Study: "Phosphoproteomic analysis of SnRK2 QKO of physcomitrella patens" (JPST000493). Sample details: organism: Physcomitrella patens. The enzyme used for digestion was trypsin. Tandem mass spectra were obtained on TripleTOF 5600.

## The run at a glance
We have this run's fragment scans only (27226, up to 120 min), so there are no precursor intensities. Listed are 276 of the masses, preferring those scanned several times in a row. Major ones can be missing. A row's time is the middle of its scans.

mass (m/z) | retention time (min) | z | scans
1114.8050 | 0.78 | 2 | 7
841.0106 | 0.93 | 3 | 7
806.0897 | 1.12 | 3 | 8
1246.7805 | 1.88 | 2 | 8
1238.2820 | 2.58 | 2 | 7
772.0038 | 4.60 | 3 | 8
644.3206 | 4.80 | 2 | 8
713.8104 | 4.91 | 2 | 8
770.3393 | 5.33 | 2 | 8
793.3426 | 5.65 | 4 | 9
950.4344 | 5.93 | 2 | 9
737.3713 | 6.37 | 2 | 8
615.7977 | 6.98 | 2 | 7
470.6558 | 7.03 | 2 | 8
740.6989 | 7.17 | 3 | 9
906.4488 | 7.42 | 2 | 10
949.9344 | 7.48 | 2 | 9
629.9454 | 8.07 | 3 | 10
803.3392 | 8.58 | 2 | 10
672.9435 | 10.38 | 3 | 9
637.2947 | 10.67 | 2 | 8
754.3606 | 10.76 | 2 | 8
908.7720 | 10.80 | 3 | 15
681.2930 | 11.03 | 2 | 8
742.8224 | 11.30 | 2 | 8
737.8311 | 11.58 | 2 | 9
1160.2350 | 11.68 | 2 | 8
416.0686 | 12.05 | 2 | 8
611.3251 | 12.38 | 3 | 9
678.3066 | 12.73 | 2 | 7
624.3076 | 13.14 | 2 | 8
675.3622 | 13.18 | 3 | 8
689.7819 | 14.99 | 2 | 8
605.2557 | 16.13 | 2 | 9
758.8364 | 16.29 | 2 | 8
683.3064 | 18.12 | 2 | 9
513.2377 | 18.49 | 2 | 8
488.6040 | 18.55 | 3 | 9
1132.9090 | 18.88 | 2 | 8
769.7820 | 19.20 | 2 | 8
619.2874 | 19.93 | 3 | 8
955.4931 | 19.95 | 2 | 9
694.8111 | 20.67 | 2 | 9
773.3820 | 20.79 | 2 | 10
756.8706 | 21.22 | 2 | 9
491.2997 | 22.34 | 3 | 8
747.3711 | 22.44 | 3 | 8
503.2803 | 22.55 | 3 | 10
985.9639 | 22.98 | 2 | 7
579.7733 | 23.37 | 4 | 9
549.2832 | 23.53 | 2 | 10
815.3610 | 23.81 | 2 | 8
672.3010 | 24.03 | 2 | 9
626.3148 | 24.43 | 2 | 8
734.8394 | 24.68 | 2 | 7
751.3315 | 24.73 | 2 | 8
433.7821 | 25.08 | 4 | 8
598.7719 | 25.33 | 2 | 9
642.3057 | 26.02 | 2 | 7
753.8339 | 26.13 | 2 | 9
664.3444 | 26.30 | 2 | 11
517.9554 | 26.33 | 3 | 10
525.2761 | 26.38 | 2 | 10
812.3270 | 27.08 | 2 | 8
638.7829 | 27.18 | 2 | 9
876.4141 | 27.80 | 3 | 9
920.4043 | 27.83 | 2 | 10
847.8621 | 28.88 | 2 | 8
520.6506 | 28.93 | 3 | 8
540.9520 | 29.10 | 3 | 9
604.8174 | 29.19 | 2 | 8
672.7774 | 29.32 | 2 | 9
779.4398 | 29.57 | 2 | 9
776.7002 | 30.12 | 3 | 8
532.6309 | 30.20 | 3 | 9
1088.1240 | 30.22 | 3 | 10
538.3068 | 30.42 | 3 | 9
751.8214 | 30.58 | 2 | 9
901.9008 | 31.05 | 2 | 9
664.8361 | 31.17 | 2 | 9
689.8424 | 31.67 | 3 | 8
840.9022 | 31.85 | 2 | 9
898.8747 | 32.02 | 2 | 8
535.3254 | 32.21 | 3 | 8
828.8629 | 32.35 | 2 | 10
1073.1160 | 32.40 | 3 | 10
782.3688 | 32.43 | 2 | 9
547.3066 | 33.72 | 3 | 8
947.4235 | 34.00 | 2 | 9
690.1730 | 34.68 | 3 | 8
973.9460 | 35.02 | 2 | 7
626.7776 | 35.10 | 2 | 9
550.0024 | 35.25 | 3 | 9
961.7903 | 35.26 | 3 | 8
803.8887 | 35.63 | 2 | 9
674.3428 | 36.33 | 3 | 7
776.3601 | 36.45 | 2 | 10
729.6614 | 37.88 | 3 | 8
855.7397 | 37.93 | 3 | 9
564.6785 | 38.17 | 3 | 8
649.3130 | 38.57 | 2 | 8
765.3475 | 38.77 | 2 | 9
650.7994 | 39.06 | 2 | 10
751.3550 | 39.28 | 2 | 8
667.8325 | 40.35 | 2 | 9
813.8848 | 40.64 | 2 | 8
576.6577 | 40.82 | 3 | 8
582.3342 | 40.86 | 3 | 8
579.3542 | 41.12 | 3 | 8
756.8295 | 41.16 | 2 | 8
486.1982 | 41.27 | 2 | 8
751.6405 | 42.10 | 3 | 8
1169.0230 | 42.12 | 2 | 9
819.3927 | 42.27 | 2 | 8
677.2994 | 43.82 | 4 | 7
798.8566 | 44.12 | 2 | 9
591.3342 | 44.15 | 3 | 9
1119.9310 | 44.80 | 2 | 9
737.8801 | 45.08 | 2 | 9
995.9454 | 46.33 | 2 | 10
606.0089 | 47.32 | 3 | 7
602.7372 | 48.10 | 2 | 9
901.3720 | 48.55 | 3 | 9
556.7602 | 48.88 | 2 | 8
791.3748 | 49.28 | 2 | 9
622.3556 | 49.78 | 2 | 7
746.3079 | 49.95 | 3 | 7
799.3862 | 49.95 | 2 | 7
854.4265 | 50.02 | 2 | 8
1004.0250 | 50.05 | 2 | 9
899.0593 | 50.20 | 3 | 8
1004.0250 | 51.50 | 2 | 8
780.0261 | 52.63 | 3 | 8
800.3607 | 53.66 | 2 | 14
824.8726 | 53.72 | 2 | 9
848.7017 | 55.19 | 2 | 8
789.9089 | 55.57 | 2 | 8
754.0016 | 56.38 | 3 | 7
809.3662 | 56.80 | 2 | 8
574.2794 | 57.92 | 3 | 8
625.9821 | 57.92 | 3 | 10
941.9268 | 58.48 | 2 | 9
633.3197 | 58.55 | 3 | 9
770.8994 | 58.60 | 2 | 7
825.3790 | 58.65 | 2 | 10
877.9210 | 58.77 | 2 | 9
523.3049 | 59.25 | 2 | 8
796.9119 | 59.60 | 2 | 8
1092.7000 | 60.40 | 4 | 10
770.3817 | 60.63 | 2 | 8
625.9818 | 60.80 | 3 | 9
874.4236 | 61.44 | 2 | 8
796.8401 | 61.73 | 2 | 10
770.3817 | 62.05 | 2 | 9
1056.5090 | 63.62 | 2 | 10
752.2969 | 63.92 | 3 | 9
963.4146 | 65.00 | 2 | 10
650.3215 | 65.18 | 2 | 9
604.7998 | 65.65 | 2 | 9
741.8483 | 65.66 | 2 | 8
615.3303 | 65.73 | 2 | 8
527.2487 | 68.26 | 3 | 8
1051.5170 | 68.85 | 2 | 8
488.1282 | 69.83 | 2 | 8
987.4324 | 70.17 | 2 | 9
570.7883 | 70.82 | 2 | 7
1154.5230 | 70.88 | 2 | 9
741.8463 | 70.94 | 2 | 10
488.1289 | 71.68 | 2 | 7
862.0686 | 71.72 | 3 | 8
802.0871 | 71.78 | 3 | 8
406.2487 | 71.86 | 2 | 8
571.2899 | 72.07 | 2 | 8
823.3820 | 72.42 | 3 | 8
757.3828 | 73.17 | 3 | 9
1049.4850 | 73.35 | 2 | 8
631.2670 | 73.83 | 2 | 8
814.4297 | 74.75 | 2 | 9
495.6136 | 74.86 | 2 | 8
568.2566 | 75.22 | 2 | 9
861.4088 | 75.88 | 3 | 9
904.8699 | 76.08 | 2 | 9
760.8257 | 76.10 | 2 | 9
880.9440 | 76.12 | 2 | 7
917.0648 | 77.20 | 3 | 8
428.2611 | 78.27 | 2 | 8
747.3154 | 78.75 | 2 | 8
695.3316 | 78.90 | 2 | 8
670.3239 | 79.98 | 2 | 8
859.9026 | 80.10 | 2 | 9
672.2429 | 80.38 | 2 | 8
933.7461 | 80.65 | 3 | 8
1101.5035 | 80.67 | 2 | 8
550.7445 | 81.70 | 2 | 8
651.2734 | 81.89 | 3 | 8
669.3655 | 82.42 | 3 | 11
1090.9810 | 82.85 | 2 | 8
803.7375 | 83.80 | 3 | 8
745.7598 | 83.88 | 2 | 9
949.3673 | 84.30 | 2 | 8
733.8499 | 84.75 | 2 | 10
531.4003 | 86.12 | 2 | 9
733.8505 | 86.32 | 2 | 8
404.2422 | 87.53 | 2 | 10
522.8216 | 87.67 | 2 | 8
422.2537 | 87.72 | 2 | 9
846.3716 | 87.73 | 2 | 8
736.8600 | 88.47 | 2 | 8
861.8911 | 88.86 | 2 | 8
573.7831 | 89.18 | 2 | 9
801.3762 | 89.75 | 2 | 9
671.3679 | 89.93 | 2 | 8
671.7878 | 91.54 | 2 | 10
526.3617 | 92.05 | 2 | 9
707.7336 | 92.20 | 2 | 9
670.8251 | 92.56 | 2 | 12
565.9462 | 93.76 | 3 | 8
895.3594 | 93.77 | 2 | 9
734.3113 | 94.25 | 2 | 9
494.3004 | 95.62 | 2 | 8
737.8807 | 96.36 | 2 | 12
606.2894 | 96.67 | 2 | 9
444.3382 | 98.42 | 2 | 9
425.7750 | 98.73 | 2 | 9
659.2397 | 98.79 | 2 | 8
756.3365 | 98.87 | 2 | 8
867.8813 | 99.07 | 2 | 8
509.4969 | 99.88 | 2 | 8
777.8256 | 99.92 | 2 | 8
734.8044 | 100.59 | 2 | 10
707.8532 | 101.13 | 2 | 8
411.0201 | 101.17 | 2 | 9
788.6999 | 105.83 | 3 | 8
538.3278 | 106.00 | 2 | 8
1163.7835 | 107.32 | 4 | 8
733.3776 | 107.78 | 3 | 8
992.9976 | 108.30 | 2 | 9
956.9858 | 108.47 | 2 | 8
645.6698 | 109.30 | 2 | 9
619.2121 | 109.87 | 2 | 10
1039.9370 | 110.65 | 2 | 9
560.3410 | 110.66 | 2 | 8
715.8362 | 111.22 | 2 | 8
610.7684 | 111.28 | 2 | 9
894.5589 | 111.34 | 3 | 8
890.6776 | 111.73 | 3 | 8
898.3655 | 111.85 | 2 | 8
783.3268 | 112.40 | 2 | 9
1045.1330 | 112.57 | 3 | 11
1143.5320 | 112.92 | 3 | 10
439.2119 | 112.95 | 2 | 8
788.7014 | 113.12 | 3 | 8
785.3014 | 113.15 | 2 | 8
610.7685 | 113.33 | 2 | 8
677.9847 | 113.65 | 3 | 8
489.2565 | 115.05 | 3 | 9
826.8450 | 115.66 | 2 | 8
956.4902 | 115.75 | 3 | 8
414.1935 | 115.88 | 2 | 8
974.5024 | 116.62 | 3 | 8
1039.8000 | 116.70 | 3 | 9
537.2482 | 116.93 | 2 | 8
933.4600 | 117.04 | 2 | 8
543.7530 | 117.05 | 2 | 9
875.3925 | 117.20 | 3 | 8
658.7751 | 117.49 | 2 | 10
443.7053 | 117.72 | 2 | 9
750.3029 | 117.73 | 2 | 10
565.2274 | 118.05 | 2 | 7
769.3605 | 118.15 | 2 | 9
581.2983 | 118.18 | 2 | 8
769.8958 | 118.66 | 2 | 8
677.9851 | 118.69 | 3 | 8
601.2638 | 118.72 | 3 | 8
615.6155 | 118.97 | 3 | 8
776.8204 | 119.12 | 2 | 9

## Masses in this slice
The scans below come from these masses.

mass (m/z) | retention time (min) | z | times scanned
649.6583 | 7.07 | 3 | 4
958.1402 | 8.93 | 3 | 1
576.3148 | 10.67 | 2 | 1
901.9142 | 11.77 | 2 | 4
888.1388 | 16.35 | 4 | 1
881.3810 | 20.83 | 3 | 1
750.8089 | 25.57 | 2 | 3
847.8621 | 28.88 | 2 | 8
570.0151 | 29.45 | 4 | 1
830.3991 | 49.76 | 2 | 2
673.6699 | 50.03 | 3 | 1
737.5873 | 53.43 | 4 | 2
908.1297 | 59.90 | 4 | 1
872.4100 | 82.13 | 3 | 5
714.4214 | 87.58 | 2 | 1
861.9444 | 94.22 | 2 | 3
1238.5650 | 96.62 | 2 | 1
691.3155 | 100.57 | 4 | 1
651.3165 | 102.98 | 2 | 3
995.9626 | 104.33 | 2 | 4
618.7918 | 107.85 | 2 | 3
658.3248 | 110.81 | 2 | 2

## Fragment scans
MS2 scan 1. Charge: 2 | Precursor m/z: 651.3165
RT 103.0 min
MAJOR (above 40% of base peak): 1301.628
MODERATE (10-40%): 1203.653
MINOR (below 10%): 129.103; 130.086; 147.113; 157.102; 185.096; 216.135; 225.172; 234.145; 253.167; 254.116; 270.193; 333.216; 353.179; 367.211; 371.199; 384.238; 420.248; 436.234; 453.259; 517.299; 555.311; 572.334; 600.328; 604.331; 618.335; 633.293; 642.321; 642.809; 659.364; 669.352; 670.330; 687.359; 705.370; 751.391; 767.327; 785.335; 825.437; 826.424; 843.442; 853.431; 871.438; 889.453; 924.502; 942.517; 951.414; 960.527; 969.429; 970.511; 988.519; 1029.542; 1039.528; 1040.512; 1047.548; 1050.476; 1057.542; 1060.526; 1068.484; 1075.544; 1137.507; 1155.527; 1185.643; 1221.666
Proposed peptide: RLNS(ph)FSPSVSK
Confidence in the match: confident, 98%
Assigned peaks:
129.103,y1-H2O+
130.086,y1-NH3+
147.113,y1+
216.135,y2-H2O+
234.145,y2+
253.167,b2-NH3+
270.193,b2+
333.216,y3+
367.211,b3-NH3+
384.238,b3+
420.248,y4+
453.259,b4-H3PO4+
517.299,y5+
600.328,b5-H3PO4+
604.331,y6+
642.321,precursor-H2O++
642.809,precursor-NH3++
687.359,b6-H3PO4+
751.391,y7+
767.327,b6-H2O+
785.335,b6+
871.438,b8-H3PO4+
951.414,b8-H2O+
969.429,b8+
970.511,b9-H3PO4+
1047.548,y10-H3PO4+
1050.476,b9-H2O+
1057.542,b10-H3PO4+
1068.484,b9+
1137.507,b10-H2O+
1155.527,b10+
1301.628,precursor+

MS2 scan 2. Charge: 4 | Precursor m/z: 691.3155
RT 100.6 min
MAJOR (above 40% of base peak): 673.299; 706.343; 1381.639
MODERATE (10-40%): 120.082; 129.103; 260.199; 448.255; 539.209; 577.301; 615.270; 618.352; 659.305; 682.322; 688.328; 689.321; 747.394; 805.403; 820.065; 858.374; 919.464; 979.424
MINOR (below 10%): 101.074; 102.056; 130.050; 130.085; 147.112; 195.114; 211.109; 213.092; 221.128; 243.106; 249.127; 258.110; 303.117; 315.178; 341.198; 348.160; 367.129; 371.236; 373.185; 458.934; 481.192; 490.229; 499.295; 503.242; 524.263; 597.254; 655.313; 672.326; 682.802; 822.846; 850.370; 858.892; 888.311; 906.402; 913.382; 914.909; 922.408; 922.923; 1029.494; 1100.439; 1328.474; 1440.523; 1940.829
Proposed peptide: KTFAEEVNQAFRDAC(gsh)ETEQLK
Confidence in the match: likely, 80%
Could also be: something unlisted, unlikely, 20%
Assigned peaks:
102.056,immonium E
120.082,immonium F
129.103,y1-H2O+
130.085,y1-NH3+
147.112,y1+
258.110,internal EQ
260.199,y2+
348.160,internal FAE
371.236,y3-NH3+
448.255,b4+
499.295,y4-H2O+
524.263,b9++
577.301,b5+
615.270,y13+++
618.352,y5+
688.328,b6-H2O+
689.321,b6-NH3+
706.343,b6+
747.394,y6+
805.403,b7+
822.846,y11++
858.374,y12++
913.382,y13-H2O++
919.464,b8+
922.408,y13++
979.424,y14++
1029.494,b9-H2O+
1940.829,y14-NH3+

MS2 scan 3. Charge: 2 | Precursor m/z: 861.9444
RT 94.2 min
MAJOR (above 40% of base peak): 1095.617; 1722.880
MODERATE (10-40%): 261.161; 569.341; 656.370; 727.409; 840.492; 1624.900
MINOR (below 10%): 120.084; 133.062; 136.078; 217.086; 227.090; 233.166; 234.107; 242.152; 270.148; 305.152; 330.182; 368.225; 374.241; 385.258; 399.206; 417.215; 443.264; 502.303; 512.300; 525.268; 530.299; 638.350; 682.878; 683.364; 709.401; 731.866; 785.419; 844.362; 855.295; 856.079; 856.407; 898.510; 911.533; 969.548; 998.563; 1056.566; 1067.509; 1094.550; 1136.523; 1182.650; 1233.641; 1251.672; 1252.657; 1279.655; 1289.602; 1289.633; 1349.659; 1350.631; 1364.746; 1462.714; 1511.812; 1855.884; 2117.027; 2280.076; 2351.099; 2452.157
Proposed peptide: IFLS(ph)SPSALASPSPLR
Confidence in the match: probable, 95%
Assigned peaks:
120.084,immonium F
233.166,a2+
261.161,b2+
368.225,y3-NH3+
374.241,b3+
385.258,y3+
443.264,b4-H3PO4+
530.299,b5-H3PO4+
569.341,y5+
638.350,y6-H2O+
656.370,y6+
682.878,y14-H3PO4++
709.401,y7-H2O+
727.409,y7+
731.866,y14++
785.419,b8-H3PO4+
840.492,y8+
898.510,b9-H3PO4+
911.533,y9+
969.548,b10-H3PO4+
998.563,y10+
1056.566,b11-H3PO4+
1067.509,b10+
1095.617,y11+
1136.523,b11-H2O+
1182.650,y12+
1251.672,y13-H3PO4+
1349.659,y13+
1364.746,y14-H3PO4+
1462.714,y14+
1511.812,y15-H3PO4+
1722.880,precursor+

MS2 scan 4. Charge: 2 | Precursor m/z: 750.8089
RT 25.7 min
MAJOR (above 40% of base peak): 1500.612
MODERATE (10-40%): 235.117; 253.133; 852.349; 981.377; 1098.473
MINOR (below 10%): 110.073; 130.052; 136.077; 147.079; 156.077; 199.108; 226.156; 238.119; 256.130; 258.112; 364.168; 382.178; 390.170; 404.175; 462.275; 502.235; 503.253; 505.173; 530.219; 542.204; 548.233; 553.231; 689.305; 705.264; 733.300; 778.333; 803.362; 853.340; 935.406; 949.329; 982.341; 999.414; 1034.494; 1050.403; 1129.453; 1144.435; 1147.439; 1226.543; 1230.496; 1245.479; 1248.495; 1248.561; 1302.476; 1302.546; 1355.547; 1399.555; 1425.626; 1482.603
Proposed peptide: TPGTYEFYC(cam)EPH
Confidence in the match: confident, 99%
Assigned peaks:
110.073,immonium H
136.077,immonium Y
156.077,y1+
199.108,b2+
235.117,y2-H2O+
238.119,b3-H2O+
253.133,y2+
256.130,b3+
364.168,y3-H2O+
382.178,y3+
502.235,b5-H2O+
542.204,y4+
548.233,internal PGTYE
705.264,y5+
778.333,b7-H2O+
852.349,y6+
981.377,y7+
1144.435,y8+
1230.496,b10-H2O+
1245.479,y9+
1248.495,b10+
1399.555,y11+
1500.612,precursor+

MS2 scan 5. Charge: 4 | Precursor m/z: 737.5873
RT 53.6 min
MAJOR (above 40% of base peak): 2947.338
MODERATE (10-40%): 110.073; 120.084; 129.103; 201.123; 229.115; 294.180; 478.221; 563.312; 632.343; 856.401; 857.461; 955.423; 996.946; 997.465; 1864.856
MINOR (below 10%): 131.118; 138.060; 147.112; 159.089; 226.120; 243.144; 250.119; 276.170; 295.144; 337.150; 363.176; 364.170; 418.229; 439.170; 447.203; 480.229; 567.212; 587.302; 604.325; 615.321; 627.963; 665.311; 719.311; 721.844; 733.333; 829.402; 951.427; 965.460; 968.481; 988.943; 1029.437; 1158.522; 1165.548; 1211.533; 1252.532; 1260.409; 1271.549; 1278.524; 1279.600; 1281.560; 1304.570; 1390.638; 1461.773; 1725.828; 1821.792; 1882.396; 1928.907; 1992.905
Proposed peptide: DLAM(ox)NKFDWDHPQHLQPQS(ph)PTAFK
Confidence in the match: probable, 90%
Assigned peaks:
110.073,immonium H
129.103,y1-H2O+
147.112,y1+
201.123,a2+
226.120,internal PQ
229.115,b2+
243.144,internal NK
276.170,y2-H2O+
294.180,y2+
363.176,internal HPQ
439.170,internal WDH
478.221,y8++
563.312,y5+
632.343,y6-H3PO4+
733.333,precursor-NH3++++
857.461,y8-H3PO4+
951.427,b8+
955.423,y8+
996.946,b16++
1252.532,b10+
1864.856,b15+
1928.907,b16-CH4SO+
1992.905,b16+

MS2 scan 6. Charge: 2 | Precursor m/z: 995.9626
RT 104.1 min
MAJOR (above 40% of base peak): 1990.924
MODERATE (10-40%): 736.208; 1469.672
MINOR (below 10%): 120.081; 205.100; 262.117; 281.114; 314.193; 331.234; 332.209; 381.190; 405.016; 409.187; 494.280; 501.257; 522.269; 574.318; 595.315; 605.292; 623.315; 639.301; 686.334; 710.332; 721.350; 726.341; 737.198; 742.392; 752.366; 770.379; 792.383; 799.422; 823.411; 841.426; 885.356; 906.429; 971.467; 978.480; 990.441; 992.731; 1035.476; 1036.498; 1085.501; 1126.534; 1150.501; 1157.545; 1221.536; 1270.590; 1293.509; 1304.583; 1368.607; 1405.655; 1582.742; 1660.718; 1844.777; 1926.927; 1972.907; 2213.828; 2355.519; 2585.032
Proposed peptide: GFGFITFADENAM(ox)NEAIK
Confidence in the match: confident, 99%
Assigned peaks:
120.081,immonium F
205.100,b2+
262.117,b3+
331.234,y3+
381.190,a4+
409.187,b4+
522.269,b5+
574.318,y5+
623.315,b6+
721.350,y6+
726.341,y13-H2O++
742.392,a7+
752.366,b7-H2O+
770.379,b7+
792.383,y7+
823.411,b8-H2O+
841.426,b8+
906.429,y8+
1035.476,y9+
1085.501,b10+
1150.501,y10+
1157.545,y11-CH4SO+
1221.536,y11+
1270.590,b12+
1368.607,y12+
1405.655,y13-CH4SO+
1469.672,y13+
1582.742,y14+
1660.718,b15+
1990.924,precursor+

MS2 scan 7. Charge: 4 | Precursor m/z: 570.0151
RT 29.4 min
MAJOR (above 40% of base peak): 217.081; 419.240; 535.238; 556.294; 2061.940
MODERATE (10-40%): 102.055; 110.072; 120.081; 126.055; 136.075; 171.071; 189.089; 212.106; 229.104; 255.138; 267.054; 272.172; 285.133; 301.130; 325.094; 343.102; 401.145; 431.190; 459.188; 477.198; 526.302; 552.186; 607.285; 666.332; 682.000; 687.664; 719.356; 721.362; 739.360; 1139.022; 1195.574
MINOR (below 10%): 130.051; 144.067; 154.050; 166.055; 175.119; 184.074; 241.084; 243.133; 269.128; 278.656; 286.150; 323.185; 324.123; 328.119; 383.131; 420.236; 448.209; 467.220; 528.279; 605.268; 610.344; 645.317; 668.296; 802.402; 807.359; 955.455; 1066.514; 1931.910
Proposed peptide: SEELERPNLGGNDM(ox)YHFPR
Confidence in the match: confident, 99%
Assigned peaks:
102.055,immonium E
110.072,immonium H
120.081,immonium F
136.075,immonium Y
175.119,y1+
189.089,a2+
217.081,b2+
272.172,y2+
278.656,y4++
328.119,b3-H2O+
419.240,y3+
528.279,internal ELER
556.294,y4+
605.268,y10++
687.664,y17+++
719.356,y5+
802.402,y6-CH4SO+
955.455,b8+
1139.022,precursor++
1931.910,y16+

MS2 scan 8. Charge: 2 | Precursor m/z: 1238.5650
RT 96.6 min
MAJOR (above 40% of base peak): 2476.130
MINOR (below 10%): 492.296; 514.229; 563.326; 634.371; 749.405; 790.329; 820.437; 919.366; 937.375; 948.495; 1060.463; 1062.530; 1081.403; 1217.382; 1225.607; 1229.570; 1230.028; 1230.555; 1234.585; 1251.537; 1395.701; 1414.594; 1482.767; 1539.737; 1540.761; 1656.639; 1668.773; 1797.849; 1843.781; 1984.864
Proposed peptide: EDISSFEEGSGIYNQADAAGFIR
Confidence in the match: confident, 99%
Assigned peaks:
492.296,y4+
563.326,y5+
634.371,y6+
749.405,y7+
790.329,b7-H2O+
820.437,y8+
919.366,b8-H2O+
937.375,b8+
948.495,y9+
1062.530,y10+
1225.607,y11+
1229.570,precursor-H2O++
1251.537,b12+
1395.701,y13+
1414.594,b13+
1539.737,y15+
1668.773,y16+
1797.849,y17+
1984.864,b19+
2476.130,precursor+

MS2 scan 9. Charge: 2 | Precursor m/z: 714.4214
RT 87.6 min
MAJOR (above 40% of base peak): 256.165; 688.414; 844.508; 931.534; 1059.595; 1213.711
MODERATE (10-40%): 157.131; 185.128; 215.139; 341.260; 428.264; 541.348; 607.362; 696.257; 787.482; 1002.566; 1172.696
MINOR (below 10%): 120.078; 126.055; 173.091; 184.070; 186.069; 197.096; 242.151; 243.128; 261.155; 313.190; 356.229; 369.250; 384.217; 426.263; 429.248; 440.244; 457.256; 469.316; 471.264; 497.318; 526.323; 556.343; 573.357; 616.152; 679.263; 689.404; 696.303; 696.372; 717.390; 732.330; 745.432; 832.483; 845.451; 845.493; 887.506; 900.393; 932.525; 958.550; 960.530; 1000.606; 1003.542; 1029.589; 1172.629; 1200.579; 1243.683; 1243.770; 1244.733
Proposed peptide: ALALGASGVFIGRPV
Confidence in the match: confident, 99%
Assigned peaks:
120.078,immonium F
157.131,a2+
185.128,b2+
215.139,y2+
242.151,internal ALG
256.165,b3+
369.250,b4+
426.263,b5+
428.264,y4+
469.316,a6+
497.318,b6+
541.348,y5+
607.362,b13++
688.414,y6+
787.482,y7+
844.508,y8+
887.506,b10+
931.534,y9+
1002.566,y10+
1059.595,y11+
1172.696,y12+
1213.711,b13+

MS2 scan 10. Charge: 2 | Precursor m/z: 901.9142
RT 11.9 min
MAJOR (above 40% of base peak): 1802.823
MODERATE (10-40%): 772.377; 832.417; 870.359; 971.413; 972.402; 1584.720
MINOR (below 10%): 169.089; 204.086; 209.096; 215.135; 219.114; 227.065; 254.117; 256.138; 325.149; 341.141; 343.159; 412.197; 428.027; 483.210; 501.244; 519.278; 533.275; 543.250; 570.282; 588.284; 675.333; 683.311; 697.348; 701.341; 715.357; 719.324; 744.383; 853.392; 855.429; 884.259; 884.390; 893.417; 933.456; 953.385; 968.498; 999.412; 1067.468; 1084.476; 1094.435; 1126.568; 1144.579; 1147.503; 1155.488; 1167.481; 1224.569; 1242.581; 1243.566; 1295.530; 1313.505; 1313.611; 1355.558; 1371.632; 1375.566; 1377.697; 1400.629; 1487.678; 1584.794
Proposed peptide: AFPSSASAITPSS(ph)PTSSK
Confidence in the match: likely, 75%
Could also be: AFPSSASAITPS(ph)SPTSSK, unlikely, 20%
These differ only in where the modification sits.
Assigned peaks (top candidate):
219.114,b2+
343.159,internal PSSA
519.278,y5+
543.250,b6-H2O+
675.333,y7-H3PO4+
719.324,b8+
772.377,y8-H3PO4+
832.417,b9+
870.359,y8+
893.417,precursor-NH3++
933.456,b10+
953.385,y9-H2O+
971.413,y9+
1067.468,y10-NH3+
1084.476,y10+
1144.579,y12-H3PO4+
1224.569,y12-H2O+
1242.581,y12+
1313.611,y13+
1400.629,y14+
1487.678,y15+
1584.720,y16+
1802.823,precursor+

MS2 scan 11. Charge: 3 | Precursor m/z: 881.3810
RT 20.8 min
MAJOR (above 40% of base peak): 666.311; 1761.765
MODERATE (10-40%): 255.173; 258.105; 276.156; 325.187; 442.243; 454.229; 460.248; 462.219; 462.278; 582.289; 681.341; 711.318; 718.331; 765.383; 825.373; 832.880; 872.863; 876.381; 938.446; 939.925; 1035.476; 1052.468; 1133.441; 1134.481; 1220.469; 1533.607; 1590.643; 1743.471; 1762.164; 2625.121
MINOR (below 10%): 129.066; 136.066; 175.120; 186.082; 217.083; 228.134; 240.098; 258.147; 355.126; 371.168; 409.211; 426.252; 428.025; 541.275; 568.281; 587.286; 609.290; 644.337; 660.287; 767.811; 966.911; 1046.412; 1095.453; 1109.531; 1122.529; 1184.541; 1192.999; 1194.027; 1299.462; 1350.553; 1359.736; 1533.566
Proposed peptide: EQPVQENLNGPSESSNS(ph)VGFGEEK
Confidence in the match: likely, 75%
Could also be: EQPVQENLNGPSESS(ph)NSVGFGEEK, unlikely, 20%
These differ only in where the modification sits.
Assigned peaks (top candidate):
217.083,internal SE
228.134,internal VQ
240.098,b2-H2O+
258.105,b2+
258.147,y2-H2O+
276.156,y2+
325.187,internal QPV
454.229,b4+
462.219,y4+
582.289,b5+
609.290,y5+
666.311,y6+
711.318,b6+
718.331,y14-H3PO4++
765.383,y7+
825.373,b7+
938.446,b8+
1035.476,b9-NH3+
1046.412,y9+
1109.531,b10+
1133.441,y10+
1192.999,y22++
1220.469,y11+
1533.607,y14+
1590.643,y15+

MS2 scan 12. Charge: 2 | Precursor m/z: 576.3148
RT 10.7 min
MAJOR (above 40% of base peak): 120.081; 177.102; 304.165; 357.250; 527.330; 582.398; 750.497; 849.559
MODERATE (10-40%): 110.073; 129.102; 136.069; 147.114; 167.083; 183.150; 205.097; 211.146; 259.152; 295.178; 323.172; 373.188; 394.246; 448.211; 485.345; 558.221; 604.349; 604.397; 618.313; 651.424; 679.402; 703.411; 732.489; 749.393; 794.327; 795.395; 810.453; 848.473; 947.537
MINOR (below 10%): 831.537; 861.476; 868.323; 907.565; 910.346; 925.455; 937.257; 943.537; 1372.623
Proposed peptide: GFVVS(ph)PKPLK
Confidence in the match: confident, 99%
Assigned peaks:
120.081,immonium F
129.102,y1-H2O+
147.114,y1+
177.102,a2+
183.150,internal PL-CO
205.097,b2+
211.146,internal PL
304.165,b3+
357.250,y3+
485.345,y4+
527.330,precursor-H3PO4++
582.398,y5+
651.424,y6-H3PO4+
749.393,y6+
750.497,y7-H3PO4+
795.395,b7+
848.473,y7+
849.559,y8-H3PO4+
947.537,y8+

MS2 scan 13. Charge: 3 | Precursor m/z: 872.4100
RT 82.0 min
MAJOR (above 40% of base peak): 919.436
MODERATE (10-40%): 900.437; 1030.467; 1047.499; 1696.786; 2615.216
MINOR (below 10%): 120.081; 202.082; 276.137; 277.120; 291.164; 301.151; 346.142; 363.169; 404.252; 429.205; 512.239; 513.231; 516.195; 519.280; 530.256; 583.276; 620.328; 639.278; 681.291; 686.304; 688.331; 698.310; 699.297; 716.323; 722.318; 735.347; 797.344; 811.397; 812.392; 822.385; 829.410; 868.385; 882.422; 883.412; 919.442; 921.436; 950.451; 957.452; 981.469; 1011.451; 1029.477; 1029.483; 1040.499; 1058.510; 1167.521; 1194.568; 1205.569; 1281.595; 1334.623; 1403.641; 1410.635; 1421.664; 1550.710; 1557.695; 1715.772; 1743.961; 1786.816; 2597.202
Proposed peptide: SNVQTGEIAGTFESFQPSDTDLGSK
Confidence in the match: confident, 99%
Assigned peaks:
120.081,immonium F
202.082,b2+
277.120,internal FE
291.164,y3+
301.151,b3+
404.252,y4+
429.205,b4+
512.239,b5-H2O+
513.231,b5-NH3+
516.195,internal PSDTD
519.280,y5+
530.256,b5+
620.328,y6+
688.331,a7+
698.310,b7-H2O+
699.297,b7-NH3+
716.323,b7+
735.347,y7+
811.397,b8-H2O+
812.392,b8-NH3+
822.385,y8+
829.410,b8+
882.422,b9-H2O+
883.412,b9-NH3+
900.437,b9+
919.436,y9+
950.451,y18++
957.452,b10+
1029.483,y10-H2O+
1030.467,y10-NH3+
1040.499,b11-H2O+
1047.499,y10+
1058.510,b11+
1194.568,y11+
1205.569,b12+
1281.595,y12+
1334.623,b13+
1403.641,b14-H2O+
1410.635,y13+
1421.664,b14+
1550.710,b15-H2O+
1557.695,y14+
1696.786,b16+
1715.772,y16+
1786.816,y17+
2615.216,precursor+

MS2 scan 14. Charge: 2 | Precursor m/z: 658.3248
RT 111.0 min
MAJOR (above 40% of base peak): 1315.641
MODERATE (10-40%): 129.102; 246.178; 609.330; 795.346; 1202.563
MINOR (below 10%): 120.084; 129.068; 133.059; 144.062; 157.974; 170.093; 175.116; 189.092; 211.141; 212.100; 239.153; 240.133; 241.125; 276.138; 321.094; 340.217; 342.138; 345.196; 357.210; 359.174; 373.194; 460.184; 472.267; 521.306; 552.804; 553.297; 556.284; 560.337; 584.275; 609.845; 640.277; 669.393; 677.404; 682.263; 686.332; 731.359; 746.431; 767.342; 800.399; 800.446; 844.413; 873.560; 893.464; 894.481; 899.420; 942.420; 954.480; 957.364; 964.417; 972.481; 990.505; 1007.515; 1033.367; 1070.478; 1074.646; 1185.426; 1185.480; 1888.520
Proposed peptide: IPNFS(ph)GVFQKV
Confidence in the match: confident, 99%
Assigned peaks:
120.084,immonium F
211.141,b2+
246.178,y2+
357.210,y3-NH3+
359.174,internal PNF
521.306,y4+
552.804,y10-H3PO4++
609.330,precursor-H3PO4++
677.404,y6+
682.263,internal PNFS(ph)GV
746.431,y7-H3PO4+
795.346,b7+
844.413,y7+
942.420,b8+
972.481,b9-H3PO4+
1007.515,y9-H3PO4+
1070.478,b9+
1202.563,y10+
1315.641,precursor+

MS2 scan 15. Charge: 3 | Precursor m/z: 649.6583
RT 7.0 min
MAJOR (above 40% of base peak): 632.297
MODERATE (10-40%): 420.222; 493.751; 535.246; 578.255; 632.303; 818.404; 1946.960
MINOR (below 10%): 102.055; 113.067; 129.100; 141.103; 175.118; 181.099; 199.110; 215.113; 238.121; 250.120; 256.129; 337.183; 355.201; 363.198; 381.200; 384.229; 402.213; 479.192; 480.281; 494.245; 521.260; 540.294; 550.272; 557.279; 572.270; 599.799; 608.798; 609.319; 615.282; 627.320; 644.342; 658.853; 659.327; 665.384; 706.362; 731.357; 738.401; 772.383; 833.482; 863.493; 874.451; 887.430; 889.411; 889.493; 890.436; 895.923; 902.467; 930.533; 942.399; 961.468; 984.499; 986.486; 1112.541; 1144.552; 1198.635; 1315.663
Proposed peptide: TPS(ph)LVKPSAPASVPDSTGR
Confidence in the match: likely, 75%
Could also be: T(ph)PSLVKPSAPASVPDSTGR, unlikely, 25%
These differ only in where the modification sits.
Assigned peaks (top candidate):
175.118,y1+
181.099,b2-H2O+
199.110,b2+
215.113,y2-NH3+
256.129,internal PSA
402.213,b7++
420.222,y4+
479.192,b4+
480.281,b5-H3PO4+
493.751,y10++
521.260,b10-NH3++
535.246,y5+
578.255,b5+
599.799,b12-H2O++
608.798,b12++
615.282,y6-NH3+
632.297,y6+
706.362,b6+
731.357,y7+
818.404,y8+
863.493,b9-H3PO4+
890.436,b8+
961.468,b9+
986.486,y10+
1112.541,b11-NH3+
1144.552,y12+
1315.663,b13+
1946.960,precursor+

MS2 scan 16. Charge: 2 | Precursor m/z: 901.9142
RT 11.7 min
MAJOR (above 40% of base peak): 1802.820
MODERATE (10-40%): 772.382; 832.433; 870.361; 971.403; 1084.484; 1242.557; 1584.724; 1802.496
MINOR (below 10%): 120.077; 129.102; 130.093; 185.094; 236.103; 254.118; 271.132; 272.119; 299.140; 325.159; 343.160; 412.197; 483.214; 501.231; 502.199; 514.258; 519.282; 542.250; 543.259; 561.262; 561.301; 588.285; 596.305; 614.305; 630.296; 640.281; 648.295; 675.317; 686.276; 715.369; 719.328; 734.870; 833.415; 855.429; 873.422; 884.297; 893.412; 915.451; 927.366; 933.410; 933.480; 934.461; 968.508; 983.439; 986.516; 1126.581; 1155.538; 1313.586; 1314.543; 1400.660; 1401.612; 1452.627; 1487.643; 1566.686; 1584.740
Proposed peptide: AFPSSASAITPSS(ph)PTSSK
Confidence in the match: likely, 70%
Could also be: AFPSSASAITPSSPTSS(ph)K, unlikely, 10%; AFPSSASAITPSSPTS(ph)SK, unlikely, 5%
These differ only in where the modification sits.
Assigned peaks (top candidate):
129.102,y1-H2O+
343.160,internal PSSA
501.231,internal PSSASA
519.282,y5+
543.259,b6-H2O+
561.262,b6+
630.296,b7-H2O+
648.295,b7+
675.317,y7-H3PO4+
686.276,y6+
719.328,b8+
772.382,y8-H3PO4+
832.433,b9+
870.361,y8+
873.422,y9-H3PO4+
893.412,precursor-NH3++
915.451,b10-H2O+
933.480,b10+
971.403,y9+
986.516,y10-H3PO4+
1084.484,y10+
1155.538,y11+
1242.557,y12+
1313.586,y13+
1487.643,y15+
1566.686,y16-H2O+
1584.724,y16+
1802.820,precursor+

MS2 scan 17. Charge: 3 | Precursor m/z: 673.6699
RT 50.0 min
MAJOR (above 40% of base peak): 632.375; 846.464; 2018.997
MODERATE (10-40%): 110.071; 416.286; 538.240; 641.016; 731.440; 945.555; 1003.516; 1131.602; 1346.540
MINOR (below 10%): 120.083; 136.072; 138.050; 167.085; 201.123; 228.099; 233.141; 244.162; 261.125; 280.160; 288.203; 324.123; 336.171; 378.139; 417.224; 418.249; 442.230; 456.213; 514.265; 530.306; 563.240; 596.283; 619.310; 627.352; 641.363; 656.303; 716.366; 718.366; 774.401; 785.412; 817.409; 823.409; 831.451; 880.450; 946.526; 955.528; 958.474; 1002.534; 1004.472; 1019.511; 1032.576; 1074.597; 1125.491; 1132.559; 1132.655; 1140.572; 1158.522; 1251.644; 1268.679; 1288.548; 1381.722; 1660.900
Proposed peptide: YPLS(ph)PLHGEVDVSEIRK
Confidence in the match: confident, 99%
Assigned peaks:
110.071,immonium H
261.125,b2+
632.375,y5+
641.016,precursor-H3PO4+++
731.440,y6+
774.401,y14-H3PO4++
823.409,y14++
846.464,y7+
945.555,y8+
1074.597,y9+
1131.602,y10+
1251.644,y11-NH3+
1268.679,y11+
1288.548,b11+
1381.722,y12+
1660.900,y15-H3PO4+
2018.997,precursor+

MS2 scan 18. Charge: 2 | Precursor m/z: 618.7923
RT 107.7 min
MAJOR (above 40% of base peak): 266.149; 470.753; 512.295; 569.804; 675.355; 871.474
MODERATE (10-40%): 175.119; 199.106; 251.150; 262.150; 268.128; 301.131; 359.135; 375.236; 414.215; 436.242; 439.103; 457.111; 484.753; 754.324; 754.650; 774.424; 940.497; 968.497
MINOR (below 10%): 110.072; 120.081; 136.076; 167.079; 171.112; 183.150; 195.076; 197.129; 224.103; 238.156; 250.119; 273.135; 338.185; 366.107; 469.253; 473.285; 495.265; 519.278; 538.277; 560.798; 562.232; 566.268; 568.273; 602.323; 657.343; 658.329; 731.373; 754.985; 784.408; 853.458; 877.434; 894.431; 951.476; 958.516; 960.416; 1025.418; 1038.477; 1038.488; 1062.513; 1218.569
Proposed peptide: TPS(ph)PVYHLSR
Confidence in the match: confident, 99%
Assigned peaks:
110.072,immonium H
136.076,immonium Y
171.112,a2+
175.119,y1+
197.129,internal PV
199.106,b2+
251.150,internal HL
262.150,y2+
268.128,b3-H3PO4+
273.135,internal YH-CO
301.131,internal YH
338.185,y5++
366.107,b3+
375.236,y3+
414.215,internal YHL
436.242,y7++
470.753,y8-H3PO4++
495.265,y4-NH3+
512.295,y4+
519.278,y9-H3PO4++
562.232,b5+
568.273,y9++
569.804,precursor-H3PO4++
657.343,y5-H2O+
658.329,y5-NH3+
675.355,y5+
774.424,y6+
853.458,y7-H2O+
871.474,y7+
940.497,y8-H3PO4+
1038.477,y8+

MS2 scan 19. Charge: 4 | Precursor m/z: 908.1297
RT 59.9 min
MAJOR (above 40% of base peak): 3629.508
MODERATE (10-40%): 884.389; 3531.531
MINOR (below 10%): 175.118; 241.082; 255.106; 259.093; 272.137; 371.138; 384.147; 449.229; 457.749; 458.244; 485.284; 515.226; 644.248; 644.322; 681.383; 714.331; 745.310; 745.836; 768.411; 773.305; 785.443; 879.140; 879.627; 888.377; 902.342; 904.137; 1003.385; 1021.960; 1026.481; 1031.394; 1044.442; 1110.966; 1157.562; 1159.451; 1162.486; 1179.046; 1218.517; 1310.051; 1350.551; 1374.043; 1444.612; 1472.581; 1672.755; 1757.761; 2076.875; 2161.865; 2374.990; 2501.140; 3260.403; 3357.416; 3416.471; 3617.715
Proposed peptide: DRENEEEEQSSRPGSESSAGSGS(ph)GGEESGRPVNR
Confidence in the match: possible, 45%
Could also be: DRENEEEEQSSRPGSESSAGS(ph)GSGGEESGRPVNR, possible, 40%; DRENEEEEQSSRPGSESS(ph)AGSGSGGEESGRPVNR, unlikely, 5%
These differ only in where the modification sits.
Assigned peaks (top candidate):
175.118,y1+
255.106,b2-NH3+
272.137,b2+
384.147,b3-NH3+
449.229,y8-NH3++
457.749,y8++
485.284,y4+
515.226,b4+
681.383,y6-NH3+
714.331,y15-H3PO4++
745.310,b12++
768.411,y7-NH3+
773.305,b6+
785.443,y7+
902.342,b7+
1021.960,y22-H3PO4++
1026.481,y9-NH3+
1031.394,b8+
1044.442,b19-NH3++
1157.562,y11+
1159.451,b9+
1374.043,b27-H3PO4++
1444.612,y29-H3PO4++
1472.581,b12-NH3+
1672.755,y18-H3PO4+
1757.761,y33++
2161.865,b20+
2374.990,b23-H3PO4+
2501.140,y26-H3PO4+
3260.403,y32-H3PO4+
3357.416,b33-H3PO4+
3416.471,y33-H3PO4+
3629.508,precursor+

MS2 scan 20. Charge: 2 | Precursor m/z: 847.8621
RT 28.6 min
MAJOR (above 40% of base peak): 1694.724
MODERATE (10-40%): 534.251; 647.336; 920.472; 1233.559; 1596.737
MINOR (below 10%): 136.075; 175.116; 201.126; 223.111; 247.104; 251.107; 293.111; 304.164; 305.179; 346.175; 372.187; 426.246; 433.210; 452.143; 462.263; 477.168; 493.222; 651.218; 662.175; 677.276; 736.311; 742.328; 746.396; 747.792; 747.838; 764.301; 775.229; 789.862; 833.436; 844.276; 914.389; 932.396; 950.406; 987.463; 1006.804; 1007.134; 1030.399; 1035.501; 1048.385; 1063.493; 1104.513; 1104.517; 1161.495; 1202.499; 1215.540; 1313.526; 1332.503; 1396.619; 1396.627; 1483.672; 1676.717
Proposed peptide: LSYES(ph)DSSVITEER
Confidence in the match: confident, 99%
Assigned peaks:
136.075,immonium Y
175.116,y1+
201.126,b2+
293.111,internal YE
304.164,y2+
346.175,b3-H2O+
433.210,y3+
493.222,b4+
534.251,y4+
647.336,y5+
677.276,b6-H3PO4+
742.328,y13-H3PO4++
746.396,y6+
747.792,y12++
764.301,b7-H3PO4+
833.436,y7+
844.276,b7-H2O+
920.472,y8+
950.406,b9-H3PO4+
1035.501,y9+
1048.385,b9+
1063.493,b10-H3PO4+
1104.517,y10-H3PO4+
1202.499,y10+
1233.559,y11-H3PO4+
1313.526,y11-H2O+
1396.619,y12-H3PO4+
1483.672,y13-H3PO4+
1694.724,precursor+

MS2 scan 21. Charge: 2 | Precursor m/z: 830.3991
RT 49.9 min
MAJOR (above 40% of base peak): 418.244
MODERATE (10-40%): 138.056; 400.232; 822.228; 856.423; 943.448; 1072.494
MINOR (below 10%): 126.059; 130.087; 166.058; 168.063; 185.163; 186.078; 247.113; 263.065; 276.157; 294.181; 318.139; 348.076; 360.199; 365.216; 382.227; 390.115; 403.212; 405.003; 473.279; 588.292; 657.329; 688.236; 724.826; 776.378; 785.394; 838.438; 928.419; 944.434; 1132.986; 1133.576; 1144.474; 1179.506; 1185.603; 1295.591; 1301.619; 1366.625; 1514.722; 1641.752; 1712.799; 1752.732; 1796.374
Proposed peptide: LVM(ox)DLESAQYEAFK
Confidence in the match: likely, 80%
Could also be: LVM(ox)DLEASQYEAFK, unlikely, 20%
Different peptides fit this precursor.
Assigned peaks (top candidate):
130.087,y1-NH3+
185.163,a2+
294.181,y2+
360.199,b3+
365.216,y3+
657.329,y5+
785.394,y6+
856.423,y7+
943.448,y8+
1072.494,y9+
1295.591,b11+
1366.625,b12+

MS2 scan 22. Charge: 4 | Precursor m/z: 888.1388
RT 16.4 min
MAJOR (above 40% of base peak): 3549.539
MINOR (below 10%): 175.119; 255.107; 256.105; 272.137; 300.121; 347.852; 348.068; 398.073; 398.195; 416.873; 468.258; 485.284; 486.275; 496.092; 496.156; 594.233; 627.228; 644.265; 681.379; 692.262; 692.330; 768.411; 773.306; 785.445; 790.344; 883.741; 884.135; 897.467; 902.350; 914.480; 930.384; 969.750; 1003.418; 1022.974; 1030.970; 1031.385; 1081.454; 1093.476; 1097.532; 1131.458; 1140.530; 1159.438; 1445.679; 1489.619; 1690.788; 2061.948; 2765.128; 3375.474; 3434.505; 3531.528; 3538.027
Proposed peptide: DRENEEEEQSSRPGSESSAGSGSGGEESGRPVNR
Confidence in the match: probable, 90%
Assigned peaks:
175.119,y1+
255.107,b2-NH3+
272.137,b2+
468.258,y4-NH3+
485.284,y4+
627.228,b5-NH3+
644.265,b5+
681.379,y6-NH3+
768.411,y7-NH3+
773.306,b6+
785.445,y7+
897.467,y8-NH3+
902.350,b7+
914.480,y8+
930.384,b16++
1030.970,y22++
1031.385,b8+
1081.454,b20++
1093.476,y32+++
1131.458,a9+
1140.530,y11-NH3+
1159.438,b9+
1445.679,y15+
1489.619,b12+
1690.788,y18+
2765.128,b27+
3375.474,b33+
3434.505,y33+
3549.539,precursor+

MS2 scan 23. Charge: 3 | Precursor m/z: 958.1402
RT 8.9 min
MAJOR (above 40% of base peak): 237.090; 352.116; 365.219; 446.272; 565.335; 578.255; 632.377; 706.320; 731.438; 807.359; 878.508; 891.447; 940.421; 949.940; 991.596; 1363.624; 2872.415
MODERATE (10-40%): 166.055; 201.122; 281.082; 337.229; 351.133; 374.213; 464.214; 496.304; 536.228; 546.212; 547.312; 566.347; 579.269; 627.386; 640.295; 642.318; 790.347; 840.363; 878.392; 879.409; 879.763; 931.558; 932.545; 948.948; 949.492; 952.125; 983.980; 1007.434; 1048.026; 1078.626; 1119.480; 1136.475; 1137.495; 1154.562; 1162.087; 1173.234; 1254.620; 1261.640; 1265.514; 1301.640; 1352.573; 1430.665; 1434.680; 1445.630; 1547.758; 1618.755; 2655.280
Proposed peptide: TVPPAVPGIVFLSGGQSEEEATQNLNAM(ox)
Confidence in the match: confident, 99%
Assigned peaks:
166.055,y1+
201.122,b2+
237.090,y2+
351.133,y3+
365.219,internal VPPA
464.214,y4+
565.335,b6+
578.255,y5+
627.386,internal PGIVFL
642.318,y6-CH4SO+
706.320,y6+
790.347,y7-NH3+
807.359,y7+
878.392,y8+
931.558,b10+
952.125,precursor-H2O+++
1007.434,y9+
1078.626,b11+
1119.480,y10-NH3+
1136.475,y10+
1265.514,y11+
1352.573,y12+
2655.280,y26-NH3+

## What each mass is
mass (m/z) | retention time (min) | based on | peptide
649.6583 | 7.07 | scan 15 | TPS(ph)LVKPSAPASVPDSTGR (site uncertain)
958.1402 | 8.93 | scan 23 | TVPPAVPGIVFLSGGQSEEEATQNLNAM(ox)
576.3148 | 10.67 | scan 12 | GFVVS(ph)PKPLK
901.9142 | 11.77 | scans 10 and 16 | AFPSSASAITPSS(ph)PTSSK (site uncertain)
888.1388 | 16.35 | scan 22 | DRENEEEEQSSRPGSESSAGSGSGGEESGRPVNR
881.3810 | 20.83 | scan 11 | EQPVQENLNGPSESSNS(ph)VGFGEEK (site uncertain)
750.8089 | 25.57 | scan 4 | TPGTYEFYC(cam)EPH
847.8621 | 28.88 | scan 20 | LSYES(ph)DSSVITEER
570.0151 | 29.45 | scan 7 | SEELERPNLGGNDM(ox)YHFPR
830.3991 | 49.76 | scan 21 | LVM(ox)DLESAQYEAFK (uncertain)
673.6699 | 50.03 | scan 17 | YPLS(ph)PLHGEVDVSEIRK
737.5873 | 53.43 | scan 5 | DLAM(ox)NKFDWDHPQHLQPQS(ph)PTAFK
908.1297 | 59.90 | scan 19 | DRENEEEEQSSRPGSESSAGSGS(ph)GGEESGRPVNR (site uncertain)
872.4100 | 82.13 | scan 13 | SNVQTGEIAGTFESFQPSDTDLGSK
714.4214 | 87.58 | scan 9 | ALALGASGVFIGRPV
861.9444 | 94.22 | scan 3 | IFLS(ph)SPSALASPSPLR
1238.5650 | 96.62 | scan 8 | EDISSFEEGSGIYNQADAAGFIR
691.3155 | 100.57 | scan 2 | KTFAEEVNQAFRDAC(gsh)ETEQLK (uncertain)
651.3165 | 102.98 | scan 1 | RLNS(ph)FSPSVSK
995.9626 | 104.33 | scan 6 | GFGFITFADENAM(ox)NEAIK
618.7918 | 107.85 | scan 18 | TPS(ph)PVYHLSR
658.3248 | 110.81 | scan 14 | IPNFS(ph)GVFQKV